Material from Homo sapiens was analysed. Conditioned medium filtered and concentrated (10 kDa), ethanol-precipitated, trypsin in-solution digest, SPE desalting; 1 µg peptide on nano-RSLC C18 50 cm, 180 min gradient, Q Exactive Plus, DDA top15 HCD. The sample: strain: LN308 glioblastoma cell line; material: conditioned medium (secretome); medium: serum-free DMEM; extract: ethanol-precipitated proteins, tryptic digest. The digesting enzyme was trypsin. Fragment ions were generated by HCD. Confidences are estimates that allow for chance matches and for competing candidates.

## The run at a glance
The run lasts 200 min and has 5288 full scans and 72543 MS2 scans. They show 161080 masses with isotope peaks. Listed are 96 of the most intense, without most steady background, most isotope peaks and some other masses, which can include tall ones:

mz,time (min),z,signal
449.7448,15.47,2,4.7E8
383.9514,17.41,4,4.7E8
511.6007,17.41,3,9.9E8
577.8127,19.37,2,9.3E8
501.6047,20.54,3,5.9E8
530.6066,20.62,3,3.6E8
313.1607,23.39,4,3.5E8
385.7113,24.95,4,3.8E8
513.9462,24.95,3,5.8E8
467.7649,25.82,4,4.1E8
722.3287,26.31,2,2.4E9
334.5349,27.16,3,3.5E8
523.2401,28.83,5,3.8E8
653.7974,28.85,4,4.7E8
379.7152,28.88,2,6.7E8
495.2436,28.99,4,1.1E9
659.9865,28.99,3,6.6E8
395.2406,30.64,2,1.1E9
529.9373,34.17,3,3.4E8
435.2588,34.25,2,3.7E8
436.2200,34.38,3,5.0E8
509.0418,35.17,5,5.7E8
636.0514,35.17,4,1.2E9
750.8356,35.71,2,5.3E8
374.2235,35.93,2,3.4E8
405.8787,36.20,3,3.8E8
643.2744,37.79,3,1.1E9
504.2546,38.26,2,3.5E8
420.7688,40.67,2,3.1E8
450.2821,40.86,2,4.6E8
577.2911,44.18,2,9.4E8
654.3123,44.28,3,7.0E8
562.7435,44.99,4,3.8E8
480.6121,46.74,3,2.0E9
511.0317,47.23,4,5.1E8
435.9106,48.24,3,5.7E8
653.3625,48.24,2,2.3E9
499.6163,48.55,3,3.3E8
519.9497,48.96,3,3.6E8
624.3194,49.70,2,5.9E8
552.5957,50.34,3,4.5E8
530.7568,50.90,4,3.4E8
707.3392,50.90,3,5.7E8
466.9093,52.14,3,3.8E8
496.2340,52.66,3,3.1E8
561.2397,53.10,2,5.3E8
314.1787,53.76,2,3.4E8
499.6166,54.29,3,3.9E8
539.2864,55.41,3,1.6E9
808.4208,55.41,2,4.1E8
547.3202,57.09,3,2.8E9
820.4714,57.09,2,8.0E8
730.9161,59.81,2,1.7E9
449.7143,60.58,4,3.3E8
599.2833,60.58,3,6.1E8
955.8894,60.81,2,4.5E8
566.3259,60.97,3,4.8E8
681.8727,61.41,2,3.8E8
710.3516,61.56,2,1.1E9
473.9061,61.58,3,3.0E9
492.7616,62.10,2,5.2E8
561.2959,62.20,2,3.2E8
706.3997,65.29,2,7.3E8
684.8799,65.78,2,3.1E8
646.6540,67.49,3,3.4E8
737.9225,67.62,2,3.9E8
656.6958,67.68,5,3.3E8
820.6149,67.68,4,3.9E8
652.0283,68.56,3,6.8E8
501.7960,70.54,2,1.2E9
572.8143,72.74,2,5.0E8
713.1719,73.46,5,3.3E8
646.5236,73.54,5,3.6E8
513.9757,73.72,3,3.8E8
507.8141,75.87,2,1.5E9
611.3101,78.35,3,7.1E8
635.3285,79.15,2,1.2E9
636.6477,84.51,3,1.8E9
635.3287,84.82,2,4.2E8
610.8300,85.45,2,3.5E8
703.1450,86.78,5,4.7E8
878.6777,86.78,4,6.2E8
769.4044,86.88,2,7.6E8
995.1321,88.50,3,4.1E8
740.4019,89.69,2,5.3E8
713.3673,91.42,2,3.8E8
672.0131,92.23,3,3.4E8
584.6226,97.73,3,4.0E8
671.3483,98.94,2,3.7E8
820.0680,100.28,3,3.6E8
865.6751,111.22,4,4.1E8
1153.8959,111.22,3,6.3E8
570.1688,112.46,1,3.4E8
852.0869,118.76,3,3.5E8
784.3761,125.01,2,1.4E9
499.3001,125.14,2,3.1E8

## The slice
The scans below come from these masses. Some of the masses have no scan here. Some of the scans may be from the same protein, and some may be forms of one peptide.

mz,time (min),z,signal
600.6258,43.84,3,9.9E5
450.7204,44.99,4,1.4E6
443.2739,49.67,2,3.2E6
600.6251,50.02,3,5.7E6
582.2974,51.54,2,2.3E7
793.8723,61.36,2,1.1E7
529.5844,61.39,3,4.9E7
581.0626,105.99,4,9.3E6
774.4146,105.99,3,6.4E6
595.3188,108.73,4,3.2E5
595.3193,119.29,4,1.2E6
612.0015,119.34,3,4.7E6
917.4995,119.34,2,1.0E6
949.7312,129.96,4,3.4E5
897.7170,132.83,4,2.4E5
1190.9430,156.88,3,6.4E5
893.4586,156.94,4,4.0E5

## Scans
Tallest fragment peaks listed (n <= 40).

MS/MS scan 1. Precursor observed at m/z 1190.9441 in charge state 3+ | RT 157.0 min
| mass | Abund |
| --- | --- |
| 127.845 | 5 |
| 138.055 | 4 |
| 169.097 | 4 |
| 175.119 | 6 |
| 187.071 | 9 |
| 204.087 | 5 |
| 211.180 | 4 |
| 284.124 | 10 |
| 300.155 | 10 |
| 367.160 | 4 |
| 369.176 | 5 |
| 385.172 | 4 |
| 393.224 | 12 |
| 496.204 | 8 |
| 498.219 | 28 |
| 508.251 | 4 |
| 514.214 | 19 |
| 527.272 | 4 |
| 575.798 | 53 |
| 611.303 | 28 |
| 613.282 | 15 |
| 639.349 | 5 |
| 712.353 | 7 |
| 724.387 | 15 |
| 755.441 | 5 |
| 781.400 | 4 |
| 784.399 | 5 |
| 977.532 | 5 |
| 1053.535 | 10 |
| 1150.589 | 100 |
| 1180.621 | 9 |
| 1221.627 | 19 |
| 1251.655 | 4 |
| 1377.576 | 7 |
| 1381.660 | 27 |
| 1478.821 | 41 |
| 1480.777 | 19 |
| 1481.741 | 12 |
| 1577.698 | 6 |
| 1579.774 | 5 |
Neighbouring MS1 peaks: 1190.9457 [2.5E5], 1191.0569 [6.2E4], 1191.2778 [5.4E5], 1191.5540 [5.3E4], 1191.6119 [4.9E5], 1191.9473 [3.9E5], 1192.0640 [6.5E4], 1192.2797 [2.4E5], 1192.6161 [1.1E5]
Leading candidate: (pyro)-QSLGELIGTLNAAKVPADTEVVC(cam)APPTAYIDFAR (99%)
Source protein: Triosephosphate isomerase (TPI1, P60174)
Labelled peaks: internal PA (169.097), y1 (175.119), internal GE (187.071), internal PAD (284.124), internal LGE (300.155), b4 (369.176), internal PADT (385.172), y3 (393.224), b5 (498.219), y4 (508.251), internal PADTE (514.214), y9++ (527.272), y10++ (575.798), b6 (611.303), internal PADTEV (613.282), b7 (724.387), y6 (784.399), b10-H2O (977.532), y9 (1053.535), y10 (1150.589), b12 (1180.621), y11 (1221.627), b13 (1251.655), y12 (1381.660), b15 (1478.821)

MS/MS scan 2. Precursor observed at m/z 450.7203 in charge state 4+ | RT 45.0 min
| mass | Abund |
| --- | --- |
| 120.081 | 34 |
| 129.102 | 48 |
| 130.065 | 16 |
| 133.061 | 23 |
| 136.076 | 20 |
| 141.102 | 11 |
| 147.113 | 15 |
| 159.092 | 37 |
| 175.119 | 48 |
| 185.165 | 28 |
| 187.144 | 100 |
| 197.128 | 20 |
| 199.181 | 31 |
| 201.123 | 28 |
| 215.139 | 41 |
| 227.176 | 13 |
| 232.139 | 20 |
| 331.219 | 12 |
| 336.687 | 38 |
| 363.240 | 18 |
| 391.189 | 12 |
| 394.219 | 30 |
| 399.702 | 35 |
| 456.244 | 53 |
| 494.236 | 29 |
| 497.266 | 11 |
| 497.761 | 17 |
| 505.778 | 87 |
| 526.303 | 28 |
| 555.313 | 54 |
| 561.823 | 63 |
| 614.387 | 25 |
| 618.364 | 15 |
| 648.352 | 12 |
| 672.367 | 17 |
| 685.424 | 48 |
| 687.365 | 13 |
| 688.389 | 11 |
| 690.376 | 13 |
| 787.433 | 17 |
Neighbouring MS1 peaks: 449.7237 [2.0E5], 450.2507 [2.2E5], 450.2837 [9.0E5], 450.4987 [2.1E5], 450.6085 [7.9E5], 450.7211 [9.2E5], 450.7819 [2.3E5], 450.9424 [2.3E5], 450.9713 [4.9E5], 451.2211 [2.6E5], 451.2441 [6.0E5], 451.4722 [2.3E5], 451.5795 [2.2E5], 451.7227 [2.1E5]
Leading candidate: DC(cam)GATWVVLGH(cam)SERR (65%) or DC(cam)GATWVVLGHSE(cam)RR (5%)
Source protein: Triosephosphate isomerase (TPI1, P60174), if the peptide is right
Labelled peaks (best match): W immonium (159.092), y1 (175.119), y2 (331.219), y6-NH3++ (391.189), y6++ (399.702), y7++ (456.244), y8-NH3++ (497.266), y8++ (505.778), y9++ (555.313), y10++ (648.352)

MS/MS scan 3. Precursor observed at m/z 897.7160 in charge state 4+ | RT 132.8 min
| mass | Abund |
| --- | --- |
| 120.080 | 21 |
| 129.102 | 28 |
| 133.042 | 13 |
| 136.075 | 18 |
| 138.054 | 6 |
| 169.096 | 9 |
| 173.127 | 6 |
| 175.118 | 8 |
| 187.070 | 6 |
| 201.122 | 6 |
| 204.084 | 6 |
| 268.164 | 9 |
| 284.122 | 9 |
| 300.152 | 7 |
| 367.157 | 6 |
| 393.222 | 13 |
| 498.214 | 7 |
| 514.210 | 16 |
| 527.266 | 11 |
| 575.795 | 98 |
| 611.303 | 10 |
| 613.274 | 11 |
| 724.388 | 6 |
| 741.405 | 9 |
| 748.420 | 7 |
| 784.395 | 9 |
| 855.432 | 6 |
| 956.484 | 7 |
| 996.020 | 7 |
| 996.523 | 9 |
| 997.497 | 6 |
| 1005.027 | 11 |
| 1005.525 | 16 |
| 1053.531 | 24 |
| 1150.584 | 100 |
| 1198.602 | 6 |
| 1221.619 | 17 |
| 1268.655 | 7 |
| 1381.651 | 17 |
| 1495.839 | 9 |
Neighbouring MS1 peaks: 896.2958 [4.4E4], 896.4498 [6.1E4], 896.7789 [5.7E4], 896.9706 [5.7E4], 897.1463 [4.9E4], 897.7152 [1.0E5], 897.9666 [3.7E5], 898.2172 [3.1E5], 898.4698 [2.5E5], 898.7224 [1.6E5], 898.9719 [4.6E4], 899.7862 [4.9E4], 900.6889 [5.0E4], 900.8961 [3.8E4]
Against scan 1, the neutral mass is about 17.02 Da heavier. Shared peaks include scan 1's y3, y6, y9, y9++, y10, y10++, y11 and y12. Shifted by that mass: scan 1's b7 to 741.405, b15 to 1495.839.
Leading candidate: QSLGELIGTLNAAKVPADTEVVC(cam)APPTAYIDFAR (90%)
Source protein: Triosephosphate isomerase (TPI1, P60174)
Labelled peaks: F immonium (120.080), C(cam) immonium (133.042), Y immonium (136.075), internal PA (169.096), internal SL-CO (173.127), y1 (175.118), internal GE (187.070), internal SL (201.122), internal VPA (268.164), internal PAD (284.122), internal LGE (300.152), y3 (393.222), b5-NH3 (498.214), internal PADTE (514.210), y9++ (527.266), y10++ (575.795), b6-NH3 (611.303), b7-NH3 (724.388), b7 (741.405), b15++ (748.420), y6 (784.395), y7 (855.432), y8 (956.484), b20-H2O++ (996.020), b20-H2O++ isotope (996.523), b20++ (1005.027), b20++ isotope (1005.525), y9 (1053.531), y10 (1150.584), y11 (1221.619), y12 (1381.651), b15 (1495.839)

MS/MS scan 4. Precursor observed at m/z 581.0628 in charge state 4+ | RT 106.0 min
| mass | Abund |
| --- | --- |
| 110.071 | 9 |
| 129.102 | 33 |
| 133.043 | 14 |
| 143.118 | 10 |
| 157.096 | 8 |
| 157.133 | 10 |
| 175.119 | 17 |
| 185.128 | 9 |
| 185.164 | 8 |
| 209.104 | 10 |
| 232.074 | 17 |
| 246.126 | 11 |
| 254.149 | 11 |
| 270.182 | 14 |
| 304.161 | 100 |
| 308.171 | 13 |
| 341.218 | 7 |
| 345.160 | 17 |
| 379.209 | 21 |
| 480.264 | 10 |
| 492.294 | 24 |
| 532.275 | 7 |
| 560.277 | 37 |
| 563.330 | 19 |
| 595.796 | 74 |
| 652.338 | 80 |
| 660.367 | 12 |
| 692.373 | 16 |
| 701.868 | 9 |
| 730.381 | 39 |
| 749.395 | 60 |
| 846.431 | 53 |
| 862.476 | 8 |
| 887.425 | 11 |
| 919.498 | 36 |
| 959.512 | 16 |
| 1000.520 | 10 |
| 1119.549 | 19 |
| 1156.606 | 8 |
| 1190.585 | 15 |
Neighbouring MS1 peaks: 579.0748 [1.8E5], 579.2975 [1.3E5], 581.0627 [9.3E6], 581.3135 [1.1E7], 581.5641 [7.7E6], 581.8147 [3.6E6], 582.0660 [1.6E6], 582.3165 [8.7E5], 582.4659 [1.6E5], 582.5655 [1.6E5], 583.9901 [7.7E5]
Leading candidate: VAHALAEGLGVIAC(cam)IGEKLDER (99%)
Source protein: Triosephosphate isomerase (TPI1, P60174)
Labelled peaks: H immonium (110.071), internal GV-CO (129.102), C(cam) immonium (133.043), a2 (143.118), internal GV (157.096), internal AL-CO (157.133), y1 (175.119), internal AL (185.128), internal AH (209.104), internal AC(cam) (232.074), internal LGV (270.182), y2 (304.161), b3 (308.171), internal GVIA (341.218), internal IAC(cam) (345.160), b4 (379.209), y8++ (480.264), b5 (492.294), y4 (532.275), y9++ (560.277), b6 (563.330), y10++ (595.796), y11++ (652.338), y5 (660.367), b7 (692.373), y12++ (701.868), y13++ (730.381), b8 (749.395), y7 (846.431), b9 (862.476), b10 (919.498), y8 (959.512), y9 (1119.549), y10 (1190.585)

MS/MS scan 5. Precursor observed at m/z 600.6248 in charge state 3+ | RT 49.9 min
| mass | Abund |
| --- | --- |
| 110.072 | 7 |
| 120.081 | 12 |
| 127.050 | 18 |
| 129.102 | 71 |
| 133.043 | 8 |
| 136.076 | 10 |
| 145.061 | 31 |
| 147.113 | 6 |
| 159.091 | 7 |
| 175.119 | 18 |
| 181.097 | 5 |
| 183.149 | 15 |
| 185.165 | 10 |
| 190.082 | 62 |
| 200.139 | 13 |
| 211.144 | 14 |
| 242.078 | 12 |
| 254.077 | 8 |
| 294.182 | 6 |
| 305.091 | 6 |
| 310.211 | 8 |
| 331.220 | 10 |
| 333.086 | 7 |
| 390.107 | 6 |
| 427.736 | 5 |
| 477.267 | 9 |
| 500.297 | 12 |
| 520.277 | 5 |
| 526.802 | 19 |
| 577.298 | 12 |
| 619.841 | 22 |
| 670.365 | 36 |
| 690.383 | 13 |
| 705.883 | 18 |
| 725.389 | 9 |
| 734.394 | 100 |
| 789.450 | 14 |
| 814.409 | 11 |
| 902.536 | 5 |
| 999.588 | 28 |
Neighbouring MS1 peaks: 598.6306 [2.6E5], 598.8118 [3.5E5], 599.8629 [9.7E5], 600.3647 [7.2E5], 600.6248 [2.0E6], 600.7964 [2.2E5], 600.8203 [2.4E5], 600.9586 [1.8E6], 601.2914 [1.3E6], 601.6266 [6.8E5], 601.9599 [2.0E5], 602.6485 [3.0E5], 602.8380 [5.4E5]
Leading candidate: (cam)-DC(cam)GATWVVLGHSERR (85%) or D(cam)C(cam)GATWVVLGHSERR (5%)
Source protein: Triosephosphate isomerase (TPI1, P60174)
Labelled peaks (best match): H immonium (110.072), C(cam) immonium (133.043), a1 (145.061), W immonium (159.091), y1 (175.119), a2 (305.091), y2 (331.220), b2 (333.086), b3 (390.107), y7++ (427.736), y8++ (477.267), y9++ (526.802), y10++ (619.841), y11++ (670.365), y12++ (705.883), y13-H2O++ (725.389), y13++ (734.394), y14++ (814.409)

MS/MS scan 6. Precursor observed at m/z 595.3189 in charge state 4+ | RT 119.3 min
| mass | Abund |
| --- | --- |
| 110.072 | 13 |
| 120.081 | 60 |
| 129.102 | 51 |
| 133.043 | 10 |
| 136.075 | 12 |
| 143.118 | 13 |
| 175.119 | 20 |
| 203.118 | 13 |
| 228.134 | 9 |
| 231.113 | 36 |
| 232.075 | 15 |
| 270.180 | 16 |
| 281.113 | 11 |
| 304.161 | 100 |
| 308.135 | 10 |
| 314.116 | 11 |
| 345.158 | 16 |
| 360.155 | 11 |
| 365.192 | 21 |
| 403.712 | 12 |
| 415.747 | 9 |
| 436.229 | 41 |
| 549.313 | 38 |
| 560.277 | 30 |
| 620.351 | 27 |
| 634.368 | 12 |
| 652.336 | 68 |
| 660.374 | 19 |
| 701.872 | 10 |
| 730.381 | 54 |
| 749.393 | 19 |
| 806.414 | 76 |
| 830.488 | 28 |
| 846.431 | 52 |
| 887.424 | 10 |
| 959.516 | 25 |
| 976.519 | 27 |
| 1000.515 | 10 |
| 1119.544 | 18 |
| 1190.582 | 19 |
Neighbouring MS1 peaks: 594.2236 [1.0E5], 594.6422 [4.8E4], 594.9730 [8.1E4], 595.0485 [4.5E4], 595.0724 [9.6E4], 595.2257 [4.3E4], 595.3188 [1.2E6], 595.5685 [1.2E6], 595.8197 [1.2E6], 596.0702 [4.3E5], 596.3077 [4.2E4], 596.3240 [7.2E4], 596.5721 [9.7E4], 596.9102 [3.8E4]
Against scan 4, the neutral mass is about 57.02 Da heavier. Recurring here: that scan's y7, y8, y9, y9++, y10, y11++, y12++ and y13++. Shifted by that mass: scan 4's b3 to 365.192, b4 to 436.229, b5 to 549.313, b6 to 620.351, b7 to 749.393.
Leading candidate: (cam)-VAHALAEGLGVIAC(cam)IGEKLDER (70%)
Source protein: Triosephosphate isomerase (TPI1, P60174), if the peptide is right
Labelled peaks: H immonium (110.072), a1 (129.102), C(cam) immonium (133.043), y1 (175.119), b2 (228.134), internal AC(cam) (232.075), internal LGV (270.180), y2 (304.161), internal IAC(cam) (345.158), b3 (365.192), b8++ (403.712), b4 (436.229), b5 (549.313), y9++ (560.277), b6 (620.351), y11++ (652.336), y12++ (701.872), y13++ (730.381), b7 (749.393), b8 (806.414), y7 (846.431), y8 (959.516), b10 (976.519), y9 (1119.544), y10 (1190.582)

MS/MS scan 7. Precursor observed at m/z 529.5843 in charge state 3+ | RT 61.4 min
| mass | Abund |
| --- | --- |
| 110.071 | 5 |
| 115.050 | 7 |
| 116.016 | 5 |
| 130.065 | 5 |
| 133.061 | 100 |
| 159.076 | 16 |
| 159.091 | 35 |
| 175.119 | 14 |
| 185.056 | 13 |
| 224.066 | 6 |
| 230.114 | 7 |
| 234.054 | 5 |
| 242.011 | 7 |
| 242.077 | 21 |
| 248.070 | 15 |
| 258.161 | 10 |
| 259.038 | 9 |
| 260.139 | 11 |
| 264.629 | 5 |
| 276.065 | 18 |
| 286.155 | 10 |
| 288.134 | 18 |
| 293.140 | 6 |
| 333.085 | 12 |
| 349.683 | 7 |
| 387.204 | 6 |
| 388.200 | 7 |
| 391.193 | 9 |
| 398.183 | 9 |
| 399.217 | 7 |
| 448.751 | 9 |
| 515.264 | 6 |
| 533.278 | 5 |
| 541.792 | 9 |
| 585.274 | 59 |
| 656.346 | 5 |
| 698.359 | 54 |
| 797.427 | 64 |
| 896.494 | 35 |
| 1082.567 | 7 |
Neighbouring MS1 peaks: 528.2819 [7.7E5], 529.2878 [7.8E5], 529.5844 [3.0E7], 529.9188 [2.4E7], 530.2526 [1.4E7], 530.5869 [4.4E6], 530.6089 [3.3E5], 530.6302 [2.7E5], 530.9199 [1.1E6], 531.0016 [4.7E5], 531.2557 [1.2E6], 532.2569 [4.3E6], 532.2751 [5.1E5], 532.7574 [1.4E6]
Leading candidate: DC(cam)GATWVVLGHSER (99%)
Source protein: Triosephosphate isomerase (TPI1, P60174)
Labelled peaks: H immonium (110.071), W immonium (159.091), y1 (175.119), internal GAT (230.114), a2 (248.070), internal WV-CO (258.161), internal TW-CO (260.139), y4++ (264.629), b2 (276.065), internal WV (286.155), internal TW (288.134), y5++ (293.140), b3 (333.085), y6++ (349.683), internal TWV (387.204), y3 (391.193), y7++ (399.217), y8++ (448.751), y9-NH3++ (533.278), y9++ (541.792), y5 (585.274), y12++ (656.346), y6 (698.359), y7 (797.427), y8 (896.494), y9 (1082.567)

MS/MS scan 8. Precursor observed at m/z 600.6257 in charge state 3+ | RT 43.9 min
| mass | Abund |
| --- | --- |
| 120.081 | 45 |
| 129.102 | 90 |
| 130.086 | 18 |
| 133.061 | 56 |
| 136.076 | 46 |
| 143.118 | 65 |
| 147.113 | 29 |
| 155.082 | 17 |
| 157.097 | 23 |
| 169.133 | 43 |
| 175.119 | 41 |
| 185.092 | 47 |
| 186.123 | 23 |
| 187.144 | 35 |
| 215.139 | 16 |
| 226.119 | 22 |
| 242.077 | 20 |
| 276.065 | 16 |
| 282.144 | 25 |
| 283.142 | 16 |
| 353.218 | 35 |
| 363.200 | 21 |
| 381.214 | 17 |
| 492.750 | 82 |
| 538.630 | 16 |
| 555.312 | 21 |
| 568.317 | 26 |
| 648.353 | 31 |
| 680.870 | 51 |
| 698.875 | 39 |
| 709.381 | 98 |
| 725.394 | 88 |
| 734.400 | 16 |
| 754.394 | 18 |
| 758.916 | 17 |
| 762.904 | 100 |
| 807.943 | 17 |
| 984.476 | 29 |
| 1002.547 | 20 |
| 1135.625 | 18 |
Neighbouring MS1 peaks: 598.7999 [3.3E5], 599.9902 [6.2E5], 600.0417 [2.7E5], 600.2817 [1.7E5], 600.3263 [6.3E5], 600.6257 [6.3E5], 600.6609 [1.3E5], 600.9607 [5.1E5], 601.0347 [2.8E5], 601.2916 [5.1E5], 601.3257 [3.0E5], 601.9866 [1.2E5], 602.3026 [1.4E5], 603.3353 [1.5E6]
Leading candidate: DC(cam)GATWVVLGH(cam)SERR (30%)
Source protein: Triosephosphate isomerase (TPI1, P60174), if the peptide is right
Labelled peaks: y1 (175.119), b2 (276.065), y9++ (555.312), y10++ (648.353), y11++ (698.875), y12-H2O++ (725.394), y12++ (734.400), y13-NH3++ (754.394), y13++ (762.904)

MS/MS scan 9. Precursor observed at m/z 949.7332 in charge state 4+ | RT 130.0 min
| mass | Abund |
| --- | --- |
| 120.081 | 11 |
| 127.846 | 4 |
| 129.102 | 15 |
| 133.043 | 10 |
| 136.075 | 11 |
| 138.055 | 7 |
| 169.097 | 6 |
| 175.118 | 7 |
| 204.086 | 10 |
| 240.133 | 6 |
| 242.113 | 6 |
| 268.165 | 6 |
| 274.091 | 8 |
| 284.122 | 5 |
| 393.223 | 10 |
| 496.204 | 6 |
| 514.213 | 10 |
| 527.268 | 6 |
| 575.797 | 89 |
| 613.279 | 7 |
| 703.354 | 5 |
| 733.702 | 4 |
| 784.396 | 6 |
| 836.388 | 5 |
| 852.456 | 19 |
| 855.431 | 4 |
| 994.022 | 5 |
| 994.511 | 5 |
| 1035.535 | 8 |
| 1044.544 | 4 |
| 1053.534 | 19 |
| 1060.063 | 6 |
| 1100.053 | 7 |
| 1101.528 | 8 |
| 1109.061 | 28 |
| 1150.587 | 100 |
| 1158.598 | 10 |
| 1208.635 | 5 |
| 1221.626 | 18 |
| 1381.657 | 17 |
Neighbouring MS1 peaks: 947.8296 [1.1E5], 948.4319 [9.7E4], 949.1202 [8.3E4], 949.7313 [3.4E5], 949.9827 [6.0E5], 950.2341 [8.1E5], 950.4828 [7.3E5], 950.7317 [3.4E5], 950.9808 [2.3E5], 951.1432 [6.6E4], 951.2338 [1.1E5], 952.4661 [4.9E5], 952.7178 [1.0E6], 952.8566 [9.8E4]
Compared with scan 3, this peptide measures about 208.07 Da heavier. Recurring here: scan 3's y6, y7, y9, y9++, y10, y10++, y11 and y12. Shifted by that mass, divided by the ion's charge: scan 3's b15++ to 852.456 (b16++ here), b20++ to 1109.061 (b21++ here).
Leading candidate: KQS(ph)LGELIGTLNAAKVPADTEVVC(cam)APPTAYIDFAR (80%)
Source protein: Triosephosphate isomerase (TPI1, P60174), if the peptide is right
Labelled peaks: b2-H2O++ (120.081), C(cam) immonium (133.043), Y immonium (136.075), internal PA (169.097), y1 (175.118), b2-NH3 (240.133), internal VPA (268.165), internal PAD (284.122), y3 (393.223), internal PADTE (514.213), y9++ (527.268), y10++ (575.797), internal PADTEV (613.279), b13++ (703.354), y6 (784.396), b7 (836.388), b16++ (852.456), y7 (855.431), b19++ (994.022), y9-H2O (1035.535), b20++ (1044.544), y9 (1053.534), b21-H3PO4++ (1060.063), b21-H2O++ (1100.053), b21++ (1109.061), y10 (1150.587), b22++ (1158.598), y11 (1221.626), y12 (1381.657)

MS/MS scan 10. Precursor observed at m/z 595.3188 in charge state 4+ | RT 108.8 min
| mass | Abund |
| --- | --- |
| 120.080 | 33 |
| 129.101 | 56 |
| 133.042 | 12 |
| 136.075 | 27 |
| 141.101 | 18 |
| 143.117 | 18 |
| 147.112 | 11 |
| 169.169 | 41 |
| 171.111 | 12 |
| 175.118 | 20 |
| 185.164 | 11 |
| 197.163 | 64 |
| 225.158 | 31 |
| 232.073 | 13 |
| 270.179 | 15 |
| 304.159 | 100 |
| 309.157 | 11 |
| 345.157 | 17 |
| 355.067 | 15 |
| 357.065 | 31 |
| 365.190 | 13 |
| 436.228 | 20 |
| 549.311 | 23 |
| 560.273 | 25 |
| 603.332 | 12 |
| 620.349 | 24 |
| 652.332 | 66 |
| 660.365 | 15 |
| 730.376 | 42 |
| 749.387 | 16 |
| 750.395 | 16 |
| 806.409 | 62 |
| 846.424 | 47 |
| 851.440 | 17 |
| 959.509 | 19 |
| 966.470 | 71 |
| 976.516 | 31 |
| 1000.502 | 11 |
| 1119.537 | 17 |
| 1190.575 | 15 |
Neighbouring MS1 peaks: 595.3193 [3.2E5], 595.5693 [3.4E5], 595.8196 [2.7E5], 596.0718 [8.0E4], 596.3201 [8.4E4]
Compared with scan 4, this peptide measures about 57.02 Da heavier. The peaks in common include that scan's y5, y7, y8, y9, y9++, y10, y11++ and y13++. Moved by the same mass: scan 4's b3 to 365.190, b4 to 436.228, b5 to 549.311, b6 to 620.349, b7 to 749.387.
Leading candidate: VAH(cam)ALAEGLGVIAC(cam)IGEKLDER (60%) or (cam)-VAHALAEGLGVIAC(cam)IGEKLDER (15%)
Source protein: Triosephosphate isomerase (TPI1, P60174), if the peptide is right
Labelled peaks (best match): C(cam) immonium (133.042), a2 (143.117), b2 (171.111), y1 (175.118), internal AC(cam) (232.073), internal LGV (270.179), y2 (304.159), internal IAC(cam) (345.157), b3 (365.190), b4 (436.228), b5 (549.311), y9++ (560.273), b6 (620.349), y11++ (652.332), y5 (660.365), y13++ (730.376), b7 (749.387), b8 (806.409), y7 (846.424), y8 (959.509), b10 (976.516), y9 (1119.537), y10 (1190.575)

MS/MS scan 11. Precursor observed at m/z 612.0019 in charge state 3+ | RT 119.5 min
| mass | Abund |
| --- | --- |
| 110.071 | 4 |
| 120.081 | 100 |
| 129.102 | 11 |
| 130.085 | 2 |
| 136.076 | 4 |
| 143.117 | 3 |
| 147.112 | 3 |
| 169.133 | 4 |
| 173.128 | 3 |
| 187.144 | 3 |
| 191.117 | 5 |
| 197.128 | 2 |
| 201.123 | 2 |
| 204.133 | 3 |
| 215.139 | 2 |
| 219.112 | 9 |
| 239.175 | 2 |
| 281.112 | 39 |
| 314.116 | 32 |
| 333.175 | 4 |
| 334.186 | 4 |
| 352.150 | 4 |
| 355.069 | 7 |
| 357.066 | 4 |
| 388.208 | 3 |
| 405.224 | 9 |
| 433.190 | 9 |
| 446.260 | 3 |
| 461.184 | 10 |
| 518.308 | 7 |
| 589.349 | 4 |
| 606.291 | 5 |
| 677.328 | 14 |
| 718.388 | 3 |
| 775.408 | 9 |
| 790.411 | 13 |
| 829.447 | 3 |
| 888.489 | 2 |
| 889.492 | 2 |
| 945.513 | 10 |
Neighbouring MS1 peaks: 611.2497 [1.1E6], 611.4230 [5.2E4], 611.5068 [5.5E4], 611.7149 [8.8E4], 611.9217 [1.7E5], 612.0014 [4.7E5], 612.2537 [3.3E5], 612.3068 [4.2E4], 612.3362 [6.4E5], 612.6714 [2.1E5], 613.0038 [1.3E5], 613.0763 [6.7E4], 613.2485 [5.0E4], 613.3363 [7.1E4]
Leading candidate: (+26)-VAHALAEGLGVIAC(cam)IGEK (85%)
Source protein: Triosephosphate isomerase (TPI1, P60174)
Labelled peaks: H immonium (110.071), y1-H2O (129.102), y1-NH3 (130.085), y1 (147.112), a2 (169.133), b2 (197.128), y3 (333.175), b3 (334.186), b8++ (388.208), b4 (405.224), y4 (446.260), b5 (518.308), b6 (589.349), y5 (606.291), y6 (677.328), b7 (718.388), b8 (775.408), y7 (790.411), b9 (888.489), b9 isotope (889.492), b10 (945.513)

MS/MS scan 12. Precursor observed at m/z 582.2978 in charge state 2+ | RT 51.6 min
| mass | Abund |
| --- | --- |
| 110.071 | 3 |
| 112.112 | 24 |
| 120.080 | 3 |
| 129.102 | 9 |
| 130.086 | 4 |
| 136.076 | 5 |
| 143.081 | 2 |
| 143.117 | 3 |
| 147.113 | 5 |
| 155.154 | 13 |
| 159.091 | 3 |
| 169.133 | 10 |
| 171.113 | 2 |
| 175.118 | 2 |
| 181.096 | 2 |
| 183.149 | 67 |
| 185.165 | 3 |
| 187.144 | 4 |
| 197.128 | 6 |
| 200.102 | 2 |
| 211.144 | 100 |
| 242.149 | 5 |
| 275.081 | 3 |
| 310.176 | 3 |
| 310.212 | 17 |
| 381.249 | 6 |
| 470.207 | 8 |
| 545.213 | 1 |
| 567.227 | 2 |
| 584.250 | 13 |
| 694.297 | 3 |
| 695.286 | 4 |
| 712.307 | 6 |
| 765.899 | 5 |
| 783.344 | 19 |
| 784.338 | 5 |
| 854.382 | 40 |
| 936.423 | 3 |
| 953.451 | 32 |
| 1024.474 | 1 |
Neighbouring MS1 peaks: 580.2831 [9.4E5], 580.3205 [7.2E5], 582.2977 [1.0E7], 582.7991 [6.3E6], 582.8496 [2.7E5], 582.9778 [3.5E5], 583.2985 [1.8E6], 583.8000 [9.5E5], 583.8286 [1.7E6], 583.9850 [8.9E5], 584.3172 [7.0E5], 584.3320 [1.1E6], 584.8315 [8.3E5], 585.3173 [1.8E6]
Leading candidate: (+26)-IAVAAQNC(cam)YK (85%)
Source protein: Triosephosphate isomerase (TPI1, P60174)
Labelled peaks: a1 (112.112), y1-H2O (129.102), y1-NH3 (130.086), Y immonium (136.076), internal AA (143.081), internal AV-CO (143.117), y1 (147.113), internal AV (171.113), a2 (183.149), internal AQ (200.102), b2 (211.144), internal AVA (242.149), internal NC(cam) (275.081), y2 (310.176), b3 (310.212), b4 (381.249), y3 (470.207), y4-NH3 (567.227), y4 (584.250), y5-NH3 (695.286), y5 (712.307), y6 (783.344), y7 (854.382), y8-NH3 (936.423), y8 (953.451)

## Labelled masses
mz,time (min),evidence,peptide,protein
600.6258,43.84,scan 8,DC(cam)GATWVVLGH(cam)SERR (only a guess),"TPI1, if the peptide is right"
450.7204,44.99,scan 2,DC(cam)GATWVVLGH(cam)SERR (uncertain),"TPI1, if the peptide is right"
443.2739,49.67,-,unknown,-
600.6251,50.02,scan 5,(cam)-DC(cam)GATWVVLGHSERR (site uncertain),TPI1
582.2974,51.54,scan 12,(+26)-IAVAAQNC(cam)YK,TPI1
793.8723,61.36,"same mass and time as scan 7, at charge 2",DC(cam)GATWVVLGHSER,TPI1
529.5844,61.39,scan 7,DC(cam)GATWVVLGHSER,TPI1
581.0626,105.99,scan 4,VAHALAEGLGVIAC(cam)IGEKLDER,TPI1
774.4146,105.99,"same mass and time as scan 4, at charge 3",VAHALAEGLGVIAC(cam)IGEKLDER,TPI1
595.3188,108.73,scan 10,VAH(cam)ALAEGLGVIAC(cam)IGEKLDER (uncertain),"TPI1, if the peptide is right"
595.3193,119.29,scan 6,(cam)-VAHALAEGLGVIAC(cam)IGEKLDER (uncertain),"TPI1, if the peptide is right"
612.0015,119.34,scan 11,(+26)-VAHALAEGLGVIAC(cam)IGEK,TPI1
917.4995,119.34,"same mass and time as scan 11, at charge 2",(+26)-VAHALAEGLGVIAC(cam)IGEK,TPI1
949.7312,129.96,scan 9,KQS(ph)LGELIGTLNAAKVPADTEVVC(cam)APPTAYIDFAR (uncertain),"TPI1, if the peptide is right"
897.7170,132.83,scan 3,QSLGELIGTLNAAKVPADTEVVC(cam)APPTAYIDFAR,TPI1
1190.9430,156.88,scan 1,(pyro)-QSLGELIGTLNAAKVPADTEVVC(cam)APPTAYIDFAR,TPI1
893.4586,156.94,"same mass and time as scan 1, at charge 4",(pyro)-QSLGELIGTLNAAKVPADTEVVC(cam)APPTAYIDFAR,TPI1

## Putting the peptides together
- Scans 1, 3, 4, 5, 7, 11 and 12: 6 peptides of Triosephosphate isomerase (TPI1, P60174). These scans cover residues 20-53, 60-69, 86-100 and 114-135 of its 249 residues. Scans 2, 6, 8, 9 and 10 may belong here too.